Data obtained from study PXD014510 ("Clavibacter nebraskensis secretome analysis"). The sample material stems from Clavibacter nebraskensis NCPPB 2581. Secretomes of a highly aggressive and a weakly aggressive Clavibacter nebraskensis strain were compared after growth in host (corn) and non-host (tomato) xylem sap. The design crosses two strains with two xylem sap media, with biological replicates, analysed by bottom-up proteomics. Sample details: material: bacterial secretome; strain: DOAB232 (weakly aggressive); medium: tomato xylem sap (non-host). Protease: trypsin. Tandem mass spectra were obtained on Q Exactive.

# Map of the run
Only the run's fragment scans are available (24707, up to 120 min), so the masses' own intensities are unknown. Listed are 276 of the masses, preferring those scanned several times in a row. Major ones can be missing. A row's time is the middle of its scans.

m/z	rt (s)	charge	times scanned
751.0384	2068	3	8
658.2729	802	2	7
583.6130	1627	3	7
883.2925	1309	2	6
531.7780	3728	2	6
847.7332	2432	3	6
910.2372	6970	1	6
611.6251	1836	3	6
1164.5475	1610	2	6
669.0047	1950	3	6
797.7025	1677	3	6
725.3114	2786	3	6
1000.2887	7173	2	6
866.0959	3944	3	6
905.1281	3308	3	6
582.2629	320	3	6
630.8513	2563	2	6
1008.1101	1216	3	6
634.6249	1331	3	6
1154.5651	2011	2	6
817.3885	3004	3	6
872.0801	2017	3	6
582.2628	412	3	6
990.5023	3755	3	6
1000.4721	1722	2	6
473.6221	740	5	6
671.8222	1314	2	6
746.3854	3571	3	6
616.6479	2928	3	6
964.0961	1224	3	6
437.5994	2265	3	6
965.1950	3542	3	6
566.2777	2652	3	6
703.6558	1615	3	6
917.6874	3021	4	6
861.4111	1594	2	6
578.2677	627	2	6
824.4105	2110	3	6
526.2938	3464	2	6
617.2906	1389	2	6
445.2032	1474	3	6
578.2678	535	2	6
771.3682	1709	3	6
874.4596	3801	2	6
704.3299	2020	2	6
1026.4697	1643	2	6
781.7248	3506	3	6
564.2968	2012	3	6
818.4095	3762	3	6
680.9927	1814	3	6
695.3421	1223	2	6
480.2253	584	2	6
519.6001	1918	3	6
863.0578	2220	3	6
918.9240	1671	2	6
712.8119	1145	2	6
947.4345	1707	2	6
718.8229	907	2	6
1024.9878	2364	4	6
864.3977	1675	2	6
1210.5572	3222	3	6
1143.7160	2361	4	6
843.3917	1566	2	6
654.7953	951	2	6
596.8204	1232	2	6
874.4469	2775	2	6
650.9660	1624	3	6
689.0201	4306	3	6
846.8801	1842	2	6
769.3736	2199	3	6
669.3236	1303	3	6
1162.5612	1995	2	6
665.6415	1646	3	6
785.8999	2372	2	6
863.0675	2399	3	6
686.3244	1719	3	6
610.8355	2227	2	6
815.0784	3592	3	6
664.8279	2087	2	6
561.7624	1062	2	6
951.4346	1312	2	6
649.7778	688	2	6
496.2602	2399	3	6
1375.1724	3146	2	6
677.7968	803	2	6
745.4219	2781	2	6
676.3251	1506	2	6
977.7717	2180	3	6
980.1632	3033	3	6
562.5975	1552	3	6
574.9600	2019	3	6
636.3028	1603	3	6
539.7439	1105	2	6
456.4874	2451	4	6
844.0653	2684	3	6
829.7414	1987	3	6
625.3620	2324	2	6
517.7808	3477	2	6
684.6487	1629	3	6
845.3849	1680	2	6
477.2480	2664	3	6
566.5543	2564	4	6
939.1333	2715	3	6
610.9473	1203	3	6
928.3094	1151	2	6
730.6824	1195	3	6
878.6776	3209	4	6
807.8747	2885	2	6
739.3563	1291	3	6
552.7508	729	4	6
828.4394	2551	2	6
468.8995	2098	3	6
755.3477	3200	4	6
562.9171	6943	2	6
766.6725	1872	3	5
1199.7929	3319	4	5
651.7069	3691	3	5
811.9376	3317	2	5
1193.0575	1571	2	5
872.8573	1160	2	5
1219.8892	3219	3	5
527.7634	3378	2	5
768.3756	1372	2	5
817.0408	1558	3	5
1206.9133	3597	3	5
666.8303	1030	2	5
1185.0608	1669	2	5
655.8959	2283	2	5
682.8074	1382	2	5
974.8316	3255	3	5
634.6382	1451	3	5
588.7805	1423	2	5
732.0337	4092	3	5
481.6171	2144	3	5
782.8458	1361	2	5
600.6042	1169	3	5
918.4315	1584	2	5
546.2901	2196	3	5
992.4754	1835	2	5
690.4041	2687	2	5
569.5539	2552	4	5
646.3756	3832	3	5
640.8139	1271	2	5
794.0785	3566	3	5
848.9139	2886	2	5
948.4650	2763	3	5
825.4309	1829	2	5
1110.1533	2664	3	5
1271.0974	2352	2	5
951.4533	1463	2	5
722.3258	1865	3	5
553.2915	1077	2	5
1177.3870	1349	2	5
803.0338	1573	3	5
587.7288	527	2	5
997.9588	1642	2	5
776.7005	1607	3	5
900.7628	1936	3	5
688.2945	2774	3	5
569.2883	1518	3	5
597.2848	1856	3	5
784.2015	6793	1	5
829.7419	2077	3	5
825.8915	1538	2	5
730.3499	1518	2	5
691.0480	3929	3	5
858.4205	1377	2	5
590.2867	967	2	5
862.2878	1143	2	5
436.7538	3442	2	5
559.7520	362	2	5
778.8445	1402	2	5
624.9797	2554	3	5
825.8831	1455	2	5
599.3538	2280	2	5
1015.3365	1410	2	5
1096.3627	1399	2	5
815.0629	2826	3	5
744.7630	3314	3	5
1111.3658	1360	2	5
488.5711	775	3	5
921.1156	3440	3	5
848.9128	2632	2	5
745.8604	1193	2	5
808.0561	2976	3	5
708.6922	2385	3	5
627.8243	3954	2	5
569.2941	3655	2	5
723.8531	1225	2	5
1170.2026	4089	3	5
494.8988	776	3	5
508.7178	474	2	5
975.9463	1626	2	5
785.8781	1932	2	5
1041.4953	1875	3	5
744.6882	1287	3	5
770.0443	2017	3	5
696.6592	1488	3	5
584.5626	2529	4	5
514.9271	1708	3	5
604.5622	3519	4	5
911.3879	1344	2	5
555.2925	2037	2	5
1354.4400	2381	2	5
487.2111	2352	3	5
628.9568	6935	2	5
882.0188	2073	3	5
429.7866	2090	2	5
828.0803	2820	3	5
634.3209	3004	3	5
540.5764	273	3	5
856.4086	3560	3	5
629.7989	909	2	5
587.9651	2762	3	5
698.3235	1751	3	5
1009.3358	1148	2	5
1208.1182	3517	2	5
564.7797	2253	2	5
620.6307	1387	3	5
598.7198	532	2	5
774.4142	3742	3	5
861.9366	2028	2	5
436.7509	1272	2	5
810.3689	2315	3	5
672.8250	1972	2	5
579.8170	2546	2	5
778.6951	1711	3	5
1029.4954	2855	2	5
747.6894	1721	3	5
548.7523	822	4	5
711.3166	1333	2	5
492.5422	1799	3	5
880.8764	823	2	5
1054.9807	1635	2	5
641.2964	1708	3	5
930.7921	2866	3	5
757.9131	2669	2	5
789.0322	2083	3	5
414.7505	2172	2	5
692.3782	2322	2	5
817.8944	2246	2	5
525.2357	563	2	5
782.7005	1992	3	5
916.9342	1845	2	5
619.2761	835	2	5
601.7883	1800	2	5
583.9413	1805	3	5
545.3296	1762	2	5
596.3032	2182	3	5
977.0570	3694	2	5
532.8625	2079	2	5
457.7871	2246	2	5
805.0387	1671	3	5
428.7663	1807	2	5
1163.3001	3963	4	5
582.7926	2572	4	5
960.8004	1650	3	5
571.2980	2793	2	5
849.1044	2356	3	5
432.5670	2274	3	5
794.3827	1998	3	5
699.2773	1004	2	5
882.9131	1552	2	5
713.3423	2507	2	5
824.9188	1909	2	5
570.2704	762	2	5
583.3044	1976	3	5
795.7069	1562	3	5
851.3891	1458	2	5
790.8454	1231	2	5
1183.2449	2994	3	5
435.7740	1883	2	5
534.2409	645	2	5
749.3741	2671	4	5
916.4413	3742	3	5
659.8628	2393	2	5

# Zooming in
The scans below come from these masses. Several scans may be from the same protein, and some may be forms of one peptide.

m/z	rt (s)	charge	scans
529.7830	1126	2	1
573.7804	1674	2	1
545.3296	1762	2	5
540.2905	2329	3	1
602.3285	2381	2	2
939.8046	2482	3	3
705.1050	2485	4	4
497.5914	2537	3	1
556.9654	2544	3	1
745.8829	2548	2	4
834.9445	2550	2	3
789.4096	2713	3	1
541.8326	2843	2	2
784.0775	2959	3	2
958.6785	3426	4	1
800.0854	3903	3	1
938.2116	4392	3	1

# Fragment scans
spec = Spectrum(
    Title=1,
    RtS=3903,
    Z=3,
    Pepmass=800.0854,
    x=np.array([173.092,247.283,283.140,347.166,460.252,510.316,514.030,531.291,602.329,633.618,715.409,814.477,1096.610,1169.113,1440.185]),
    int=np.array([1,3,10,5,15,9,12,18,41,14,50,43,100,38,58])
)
Fragment ions:
173.092 → b2
283.140 → int(PGQ)
347.166 → y3
460.252 → y4
531.291 → y5
602.329 → y6
715.409 → y7
814.477 → y8
1096.610 → y11
Putative peptide: TAGVELTVLDSTDPGQVLAALGDR - strong, 90%

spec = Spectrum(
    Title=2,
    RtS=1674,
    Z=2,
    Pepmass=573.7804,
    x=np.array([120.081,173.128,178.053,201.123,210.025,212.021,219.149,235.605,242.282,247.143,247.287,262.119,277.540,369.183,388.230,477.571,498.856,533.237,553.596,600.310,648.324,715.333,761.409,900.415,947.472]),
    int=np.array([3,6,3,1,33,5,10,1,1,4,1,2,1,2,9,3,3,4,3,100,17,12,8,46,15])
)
Fragment ions:
120.081 → immonium F
219.149 → a2
247.143 → b2
262.119 → int(FN)
388.230 → y4
600.310 → y6
715.333 → y7
900.415 → y9
Putative peptide: VFNADPDVGGR - strong, 90%

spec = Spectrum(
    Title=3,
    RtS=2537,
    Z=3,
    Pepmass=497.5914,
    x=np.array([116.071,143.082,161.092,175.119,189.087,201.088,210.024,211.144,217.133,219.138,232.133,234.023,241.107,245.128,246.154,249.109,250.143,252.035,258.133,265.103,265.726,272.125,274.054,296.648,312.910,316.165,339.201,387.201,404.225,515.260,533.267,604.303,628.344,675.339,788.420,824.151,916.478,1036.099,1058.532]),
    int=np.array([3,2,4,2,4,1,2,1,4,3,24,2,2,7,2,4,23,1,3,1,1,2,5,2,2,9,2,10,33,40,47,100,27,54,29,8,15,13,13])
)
Fragment ions:
143.082 → int(AA)
161.092 → a2
175.119 → y1
189.087 → b2
201.088 → int(AE)
217.133 → int(PF-CO)
245.128 → int(PF)
246.154 → y2
258.133 → y5-H2O++
272.125 → int(AAE)
316.165 → int(PFA)
387.201 → y4-NH3
404.225 → y4
515.260 → y5-H2O
533.267 → y5
604.303 → y6
628.344 → int(PFAAQL)
675.339 → y7
788.420 → y8
916.478 → y9
Putative peptide: STPFAAQLAAESAAR - very strong, 99%

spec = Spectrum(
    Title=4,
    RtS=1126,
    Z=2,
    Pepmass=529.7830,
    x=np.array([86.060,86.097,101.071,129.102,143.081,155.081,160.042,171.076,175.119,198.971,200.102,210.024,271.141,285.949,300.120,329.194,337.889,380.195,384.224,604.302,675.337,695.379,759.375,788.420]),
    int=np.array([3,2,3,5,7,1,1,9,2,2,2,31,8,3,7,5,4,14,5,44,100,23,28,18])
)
Against scan 3, this peptide measures about 432.20 Da lighter. Shared peaks include that scan's y1, y6, y7 and y8.
Fragment ions:
86.097 → immonium L/I
101.071 → immonium Q
143.081 → b2
175.119 → y1
200.102 → int(AQ)
271.141 → b3
384.224 → b4
604.302 → y6
675.337 → y7
788.420 → y8
Putative peptide: AAQLAAESAAR - very strong, 99%

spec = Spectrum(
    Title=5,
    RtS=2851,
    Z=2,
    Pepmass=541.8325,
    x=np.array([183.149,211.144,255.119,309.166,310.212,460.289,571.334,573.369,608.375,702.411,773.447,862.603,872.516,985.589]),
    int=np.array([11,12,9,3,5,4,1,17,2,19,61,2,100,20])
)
Fragment ions:
183.149 → a2
211.144 → b2
310.212 → b3
460.289 → y4
573.369 → y5
702.411 → y6
773.447 → y7
872.516 → y8
Putative peptide: PLVAEITALR - very strong, 99%

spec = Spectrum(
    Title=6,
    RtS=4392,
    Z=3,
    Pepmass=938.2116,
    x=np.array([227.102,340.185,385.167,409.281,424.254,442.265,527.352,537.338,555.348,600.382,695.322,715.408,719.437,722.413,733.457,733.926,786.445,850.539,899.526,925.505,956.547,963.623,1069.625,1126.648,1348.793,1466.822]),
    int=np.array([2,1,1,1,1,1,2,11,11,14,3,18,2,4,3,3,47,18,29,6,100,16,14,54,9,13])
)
Fragment ions:
227.102 → int(PE)
340.185 → int(PEL)
409.281 → int(LPVV)
424.254 → b5-H2O
442.265 → b5
527.352 → a6
537.338 → b6-H2O
555.348 → b6
600.382 → y5
715.408 → y6
733.457 → b8-H2O
786.445 → y7
850.539 → b9
899.526 → y8
925.505 → y18++
956.547 → y9
963.623 → b10
1069.625 → y10
1126.648 → y11
Putative peptide: LGTGLLPVVLPTDAPELGLGLADLQIAR - strong, 90%

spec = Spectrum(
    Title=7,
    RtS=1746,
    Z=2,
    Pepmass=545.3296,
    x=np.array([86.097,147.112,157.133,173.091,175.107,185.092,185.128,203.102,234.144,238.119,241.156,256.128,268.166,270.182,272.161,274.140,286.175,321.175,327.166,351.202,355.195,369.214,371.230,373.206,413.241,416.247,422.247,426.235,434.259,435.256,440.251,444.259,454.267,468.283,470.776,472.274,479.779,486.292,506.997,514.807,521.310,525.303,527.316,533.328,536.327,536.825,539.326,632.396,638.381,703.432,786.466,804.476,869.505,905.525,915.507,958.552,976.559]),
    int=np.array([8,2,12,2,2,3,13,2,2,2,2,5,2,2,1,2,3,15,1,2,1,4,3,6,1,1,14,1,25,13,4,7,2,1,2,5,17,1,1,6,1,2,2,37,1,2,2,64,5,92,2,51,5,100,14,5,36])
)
Fragment ions:
86.097 → immonium L/I
147.112 → y1
157.133 → a2
173.091 → int(AT)
175.107 → int(TT-CO)
185.092 → int(TT-H2O)
185.128 → b2
203.102 → int(TT)
234.144 → y2
256.128 → int(ATT-H2O)
268.166 → b3-H2O
270.182 → int(AVV)
272.161 → int(TAV)
274.140 → int(ATT)
286.175 → b3
321.175 → y3
369.214 → b4-H2O
371.230 → int(TAVV)
373.206 → int(TTAV)
416.247 → y4-H2O
434.259 → y4
440.251 → b5-H2O
444.259 → y9-H2O++
479.779 → y10-H2O++
533.328 → y5
536.327 → parent-H2O++
632.396 → y6
638.381 → b7-H2O
703.432 → y7
786.466 → y8-H2O
804.476 → y8
905.525 → y9
958.552 → y10-H2O
976.559 → y10
Putative peptide: LATTAVVISSK - very strong, 99%

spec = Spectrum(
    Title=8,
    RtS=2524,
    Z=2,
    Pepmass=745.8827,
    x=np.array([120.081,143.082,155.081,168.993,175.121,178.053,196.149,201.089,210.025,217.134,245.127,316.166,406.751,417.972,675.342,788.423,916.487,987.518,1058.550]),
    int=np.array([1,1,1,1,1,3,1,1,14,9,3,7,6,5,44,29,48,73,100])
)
The same neutral mass as scan 3, in a different charge state and at about the same time. The peaks in common include that scan's y1, y7, y8 and y9.
Fragment ions:
120.081 → immonium F
143.082 → int(AA)
175.121 → y1
217.134 → int(PF-CO)
245.127 → int(PF)
316.166 → int(PFA)
675.342 → y7
788.423 → y8
916.487 → y9
987.518 → y10
1058.550 → y11
Putative peptide: STPFAAQLAAESAAR - strong, 90%

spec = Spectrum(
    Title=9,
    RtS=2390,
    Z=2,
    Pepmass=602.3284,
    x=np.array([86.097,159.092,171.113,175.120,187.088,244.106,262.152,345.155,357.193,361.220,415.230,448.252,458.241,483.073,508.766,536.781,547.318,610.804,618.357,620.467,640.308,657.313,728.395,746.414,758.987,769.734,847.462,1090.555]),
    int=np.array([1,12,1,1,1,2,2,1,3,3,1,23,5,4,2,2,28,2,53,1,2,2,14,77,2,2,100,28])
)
Fragment ions:
86.097 → immonium L/I
159.092 → immonium W
171.113 → b2
175.120 → y1
244.106 → int(GW)
262.152 → y2
345.155 → int(GWT)
357.193 → b3
361.220 → y3
415.230 → y8-H2O++
448.252 → y4
458.241 → b4
508.766 → y9-NH3++
536.781 → y10-H2O++
547.318 → y5
618.357 → y6
640.308 → b6-NH3
746.414 → y7
847.462 → y8
1090.555 → y10
Putative peptide: LGWTQAVSVSR - very strong, 99%

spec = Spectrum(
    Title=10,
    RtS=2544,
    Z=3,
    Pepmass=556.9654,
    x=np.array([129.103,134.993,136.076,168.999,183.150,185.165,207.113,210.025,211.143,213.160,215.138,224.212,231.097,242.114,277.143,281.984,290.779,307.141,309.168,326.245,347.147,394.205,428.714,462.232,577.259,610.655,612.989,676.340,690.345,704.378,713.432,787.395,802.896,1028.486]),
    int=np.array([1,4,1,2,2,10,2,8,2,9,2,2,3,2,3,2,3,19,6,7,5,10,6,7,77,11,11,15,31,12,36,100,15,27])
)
Fragment ions:
183.150 → int(PL-CO)
185.165 → a2
211.143 → int(PL)
213.160 → b2
242.114 → int(PGS)
326.245 → b3
394.205 → y7++
428.714 → y8-H2O++
462.232 → y4
577.259 → y5
690.345 → y6
787.395 → y7
Putative peptide: IVIVTDPGSPLDESAR - strong, 90%

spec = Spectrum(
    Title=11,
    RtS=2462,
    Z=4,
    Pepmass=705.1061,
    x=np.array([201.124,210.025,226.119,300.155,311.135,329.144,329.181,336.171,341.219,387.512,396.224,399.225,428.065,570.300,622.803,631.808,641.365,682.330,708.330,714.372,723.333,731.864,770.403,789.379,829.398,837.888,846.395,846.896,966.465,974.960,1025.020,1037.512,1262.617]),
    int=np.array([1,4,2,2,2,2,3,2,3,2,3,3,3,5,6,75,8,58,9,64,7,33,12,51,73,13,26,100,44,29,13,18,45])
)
Fragment ions:
201.124 → b2
226.119 → int(PQ)
300.155 → int(GLE)
329.144 → int(NDV)
329.181 → b3
341.219 → y3
399.225 → int(GLEV)
631.808 → y11++
641.365 → b7
682.330 → y12++
714.372 → y6
731.864 → y13++
770.403 → b8
789.379 → y14++
829.398 → y7
837.888 → y15-NH3++
846.395 → y15++
966.465 → y8
974.960 → y18++
1037.512 → y9
1262.617 → y11
Putative peptide: SLQAAGLEVGSINDVTPQAHN[Deamidated]GC[Carbamidomethyl]RPPK - very strong, 99%

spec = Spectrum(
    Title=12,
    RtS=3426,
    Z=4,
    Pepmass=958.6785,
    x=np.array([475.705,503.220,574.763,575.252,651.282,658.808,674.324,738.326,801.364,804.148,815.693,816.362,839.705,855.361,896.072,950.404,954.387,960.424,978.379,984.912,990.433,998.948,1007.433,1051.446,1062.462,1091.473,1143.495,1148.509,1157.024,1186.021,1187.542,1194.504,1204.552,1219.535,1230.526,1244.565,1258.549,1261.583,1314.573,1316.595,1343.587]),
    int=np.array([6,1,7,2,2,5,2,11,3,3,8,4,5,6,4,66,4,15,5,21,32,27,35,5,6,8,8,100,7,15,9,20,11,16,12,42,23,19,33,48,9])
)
Fragment ions: -
Putative peptide: not identified

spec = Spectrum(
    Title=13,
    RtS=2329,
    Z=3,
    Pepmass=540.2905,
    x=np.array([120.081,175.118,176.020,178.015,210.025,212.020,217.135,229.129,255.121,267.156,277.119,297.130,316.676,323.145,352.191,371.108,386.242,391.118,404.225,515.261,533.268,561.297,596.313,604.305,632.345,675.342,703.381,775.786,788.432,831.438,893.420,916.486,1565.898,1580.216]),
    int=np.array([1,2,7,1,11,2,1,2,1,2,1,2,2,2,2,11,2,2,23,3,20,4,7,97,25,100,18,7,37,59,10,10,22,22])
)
Against scan 3, this peptide measures about 128.10 Da heavier. Shared peaks include scan 3's y1, y4, y5, y6, y7, y8 and y9.
Fragment ions:
120.081 → immonium F
175.118 → y1
229.129 → y2-NH3
316.676 → b6++
352.191 → b7++
404.225 → y4
515.261 → y5-H2O
533.268 → y5
561.297 → b5
604.305 → y6
632.345 → b6
675.342 → y7
703.381 → b7
788.432 → y8
831.438 → b8
916.486 → y9
Putative peptide: KSTPFAAQLAAESAAR - very strong, 99%

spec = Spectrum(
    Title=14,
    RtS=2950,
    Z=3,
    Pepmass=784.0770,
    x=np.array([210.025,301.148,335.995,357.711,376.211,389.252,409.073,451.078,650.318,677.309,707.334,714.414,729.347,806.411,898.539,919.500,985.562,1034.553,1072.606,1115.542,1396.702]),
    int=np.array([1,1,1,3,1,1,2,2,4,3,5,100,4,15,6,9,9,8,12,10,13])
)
Fragment ions:
357.711 → y6++
389.252 → y3
707.334 → b7
714.414 → y6
806.411 → b8
898.539 → y8
919.500 → b9
985.562 → y9
1072.606 → y10
Putative peptide: GQGVDHIVLGGMGGSSLAPEVITR - strong, 90%

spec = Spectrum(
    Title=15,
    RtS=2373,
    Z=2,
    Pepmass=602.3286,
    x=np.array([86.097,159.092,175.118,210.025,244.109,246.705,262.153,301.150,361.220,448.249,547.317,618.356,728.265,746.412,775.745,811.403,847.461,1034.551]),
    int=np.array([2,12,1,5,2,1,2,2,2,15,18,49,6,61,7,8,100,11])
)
Same precursor as scan 9 and at about the same time. Shared peaks include that scan's y1, y2, y3, y4, y5, y6, y7 and y8.
Fragment ions:
86.097 → immonium L/I
159.092 → immonium W
175.118 → y1
244.109 → int(GW)
262.153 → y2
301.150 → int(TQA)
361.220 → y3
448.249 → y4
547.317 → y5
618.356 → y6
746.412 → y7
847.461 → y8
Putative peptide: LGWTQAVSVSR - very strong, 99%

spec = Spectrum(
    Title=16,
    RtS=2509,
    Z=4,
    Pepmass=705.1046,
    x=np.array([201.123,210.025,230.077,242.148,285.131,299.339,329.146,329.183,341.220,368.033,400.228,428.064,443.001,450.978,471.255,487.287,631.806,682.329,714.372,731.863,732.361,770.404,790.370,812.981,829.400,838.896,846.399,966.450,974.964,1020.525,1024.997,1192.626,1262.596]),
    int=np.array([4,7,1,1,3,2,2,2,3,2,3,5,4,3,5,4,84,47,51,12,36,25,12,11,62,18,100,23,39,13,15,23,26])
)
Same precursor as scan 11. The peaks in common include scan 11's y7, y8, y11, y11++, y12++, y13++, y15++ and y18++.
Fragment ions:
201.123 → b2
230.077 → int(ND)
242.148 → int(LQ)
329.146 → int(NDV)
329.183 → b3
341.220 → y3
471.255 → b5
631.806 → y11++
682.329 → y12++
714.372 → y6
731.863 → y13++
770.404 → b8
829.400 → y7
846.399 → y15++
966.450 → y8
974.964 → y18++
1262.596 → y11
Putative peptide: SLQAAGLEVGSINDVTPQAHN[Deamidated]GC[Carbamidomethyl]RPPK - very strong, 99%

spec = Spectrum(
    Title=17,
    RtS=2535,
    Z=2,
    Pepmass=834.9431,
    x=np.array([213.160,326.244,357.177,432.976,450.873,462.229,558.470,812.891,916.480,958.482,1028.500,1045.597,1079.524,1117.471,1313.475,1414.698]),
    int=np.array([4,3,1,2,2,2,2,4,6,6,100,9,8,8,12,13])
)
The same neutral mass as scan 10, in a different charge state and at about the same time. The peaks in common include scan 10's b2, b3 and y4.
Fragment ions:
213.160 → b2
326.244 → b3
462.229 → y4
1028.500 → y10
Putative peptide: IVIVTDPGSPLDESAR - strong, 90%

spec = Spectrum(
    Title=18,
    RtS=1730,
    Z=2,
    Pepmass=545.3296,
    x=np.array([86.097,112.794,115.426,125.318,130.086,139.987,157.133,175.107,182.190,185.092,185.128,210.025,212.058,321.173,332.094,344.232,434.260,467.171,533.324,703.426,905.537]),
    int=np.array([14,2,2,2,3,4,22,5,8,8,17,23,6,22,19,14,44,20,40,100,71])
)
The same precursor as scan 7 and at about the same time. Recurring here: that scan's b2, y3, y4, y5, y7 and y9.
Fragment ions:
86.097 → immonium L/I
130.086 → y1-NH3
157.133 → a2
185.128 → b2
321.173 → y3
434.260 → y4
533.324 → y5
703.426 → y7
905.537 → y9
Putative peptide: LATTAVVISSK - very strong, 99%

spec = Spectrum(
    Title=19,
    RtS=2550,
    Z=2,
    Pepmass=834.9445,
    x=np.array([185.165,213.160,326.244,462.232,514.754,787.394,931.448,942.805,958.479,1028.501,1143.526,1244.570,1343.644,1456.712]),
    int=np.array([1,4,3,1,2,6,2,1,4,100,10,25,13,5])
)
Same neutral mass as scan 10, at another charge and at about the same time. The peaks in common include that scan's b2, b3, y4 and y7.
Fragment ions:
185.165 → a2
213.160 → b2
326.244 → b3
462.232 → y4
514.754 → y10++
787.394 → y7
931.448 → y9
1028.501 → y10
1143.526 → y11
1244.570 → y12
1343.644 → y13
Putative peptide: IVIVTDPGSPLDESAR - very strong, 99%

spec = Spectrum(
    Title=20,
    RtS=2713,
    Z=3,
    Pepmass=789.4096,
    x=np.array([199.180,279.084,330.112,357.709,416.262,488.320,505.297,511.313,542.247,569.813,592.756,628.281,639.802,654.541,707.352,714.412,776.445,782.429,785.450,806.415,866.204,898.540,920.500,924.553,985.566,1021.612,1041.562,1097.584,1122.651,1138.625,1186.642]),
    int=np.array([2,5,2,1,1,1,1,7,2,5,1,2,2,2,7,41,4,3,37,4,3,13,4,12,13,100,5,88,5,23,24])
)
Against scan 14, the neutral mass is about 16.00 Da heavier. Recurring here: that scan's b8, y6, y6++, y8 and y9.
Fragment ions:
357.709 → y6++
488.320 → y4
707.352 → b7
714.412 → y6
785.450 → y7
806.415 → b8
898.540 → y8
985.566 → y9
1186.642 → y12
Putative peptide: GQGVDHIVLGGM[Oxidation]GGSSLAPEVITR - strong, 90%

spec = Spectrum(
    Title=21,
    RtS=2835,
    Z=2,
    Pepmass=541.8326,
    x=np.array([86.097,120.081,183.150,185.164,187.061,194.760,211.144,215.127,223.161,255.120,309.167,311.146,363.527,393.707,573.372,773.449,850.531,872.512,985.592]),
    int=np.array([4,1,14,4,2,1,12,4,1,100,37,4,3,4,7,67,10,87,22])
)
The same precursor as scan 5 and at about the same time. Recurring here: scan 5's b2, y5, y7 and y8.
Fragment ions:
86.097 → immonium L/I
183.150 → a2
211.144 → b2
573.372 → y5
773.449 → y7
872.512 → y8
985.592 → y9
Putative peptide: PLVAEITALR - strong, 85%

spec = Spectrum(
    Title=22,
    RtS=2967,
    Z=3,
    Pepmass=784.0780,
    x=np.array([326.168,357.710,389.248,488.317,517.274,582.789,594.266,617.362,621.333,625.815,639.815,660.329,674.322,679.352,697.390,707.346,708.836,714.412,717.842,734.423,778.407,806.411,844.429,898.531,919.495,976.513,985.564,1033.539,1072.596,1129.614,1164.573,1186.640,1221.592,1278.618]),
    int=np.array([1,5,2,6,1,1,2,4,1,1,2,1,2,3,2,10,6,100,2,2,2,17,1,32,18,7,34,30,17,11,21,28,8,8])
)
The same precursor as scan 14 and at about the same time. Shared peaks include scan 14's b8, b9, y3, y6, y6++, y8, y9 and y10.
Fragment ions:
326.168 → int(PEV)
357.710 → y6++
389.248 → y3
488.317 → y4
517.274 → b11++
582.789 → b12++
594.266 → b6
617.362 → y5
639.815 → b14++
674.322 → b15-H2O++
679.352 → a7
697.390 → y6-NH3
707.346 → b7
714.412 → y6
717.842 → b16-H2O++
778.407 → parent-NH3+++
806.411 → b8
898.531 → y8
919.495 → b9
976.513 → b10
985.564 → y9
1033.539 → b11
1072.596 → y10
1129.614 → y11
1164.573 → b12
1186.640 → y12
1221.592 → b13
1278.618 → b14
Putative peptide: GQGVDHIVLGGMGGSSLAPEVITR - very strong, 99%

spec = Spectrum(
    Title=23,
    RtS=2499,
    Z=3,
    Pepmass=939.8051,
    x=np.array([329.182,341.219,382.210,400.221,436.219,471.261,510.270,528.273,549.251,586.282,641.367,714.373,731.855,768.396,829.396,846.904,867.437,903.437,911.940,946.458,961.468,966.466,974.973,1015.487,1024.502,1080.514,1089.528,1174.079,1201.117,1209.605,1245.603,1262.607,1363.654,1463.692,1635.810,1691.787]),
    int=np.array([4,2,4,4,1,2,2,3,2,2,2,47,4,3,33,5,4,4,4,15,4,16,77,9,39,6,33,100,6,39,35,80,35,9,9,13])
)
The same neutral mass as scan 11, in a different charge state. Recurring here: scan 11's b7, y3, y6, y7, y8, y11, y13++ and y18++.
Fragment ions:
329.182 → b3
341.219 → y3
382.210 → b4-H2O
400.221 → b4
471.261 → b5
510.270 → b6-H2O
528.273 → b6
641.367 → b7
714.373 → y6
731.855 → y13++
829.396 → y7
946.458 → y17++
966.466 → y8
974.973 → y18++
1015.487 → y19-H2O++
1024.502 → y19++
1080.514 → y20-NH3++
1174.079 → y22++
1209.605 → y23++
1245.603 → y11-NH3
1262.607 → y11
1363.654 → y12
1635.810 → b17-NH3
1691.787 → y15
Putative peptide: SLQAAGLEVGSINDVTPQAHN[Deamidated]GC[Carbamidomethyl]RPPK - very strong, 99%

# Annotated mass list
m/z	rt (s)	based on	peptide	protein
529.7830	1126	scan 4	AAQLAAESAAR	rpsK
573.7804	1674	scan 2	VFNADPDVGGR	pgiA
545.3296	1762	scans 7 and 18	LATTAVVISSK	pgiA
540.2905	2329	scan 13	KSTPFAAQLAAESAAR	rpsK
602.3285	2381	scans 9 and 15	LGWTQAVSVSR	pgiA
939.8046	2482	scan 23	SLQAAGLEVGSINDVTPQAHN[Deamidated]GC[Carbamidomethyl]RPPK	rpsK
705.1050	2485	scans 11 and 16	SLQAAGLEVGSINDVTPQAHN[Deamidated]GC[Carbamidomethyl]RPPK	rpsK
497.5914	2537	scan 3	STPFAAQLAAESAAR	rpsK
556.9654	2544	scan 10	IVIVTDPGSPLDESAR	pgiA
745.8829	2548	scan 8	STPFAAQLAAESAAR	rpsK
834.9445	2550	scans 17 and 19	IVIVTDPGSPLDESAR	pgiA
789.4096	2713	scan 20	GQGVDHIVLGGM[Oxidation]GGSSLAPEVITR	pgiA
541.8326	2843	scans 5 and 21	PLVAEITALR	pgiA
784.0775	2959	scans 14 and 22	GQGVDHIVLGGMGGSSLAPEVITR	pgiA
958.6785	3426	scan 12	unassigned	-
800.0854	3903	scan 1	TAGVELTVLDSTDPGQVLAALGDR	pgiA
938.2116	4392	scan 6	LGTGLLPVVLPTDAPELGLGLADLQIAR	pgiA

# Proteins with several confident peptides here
- Scans 1, 2, 5, 6, 7, 9, 10, 14, 15, 17, 18, 19, 20, 21 and 22: 8 peptides of PgiA protein (pgiA, A0AAI8ZIK9). These scans cover residues 51-71, 76-134, 163-178, 184-194 and 280-307 of its 531 residues.
- Scans 3, 4, 8, 11, 13, 16 and 23: 4 peptides of Small ribosomal subunit protein uS11 (rpsK, A0AAI8ZK71). These scans cover residues 60-75 and 102-128 of its 132 residues.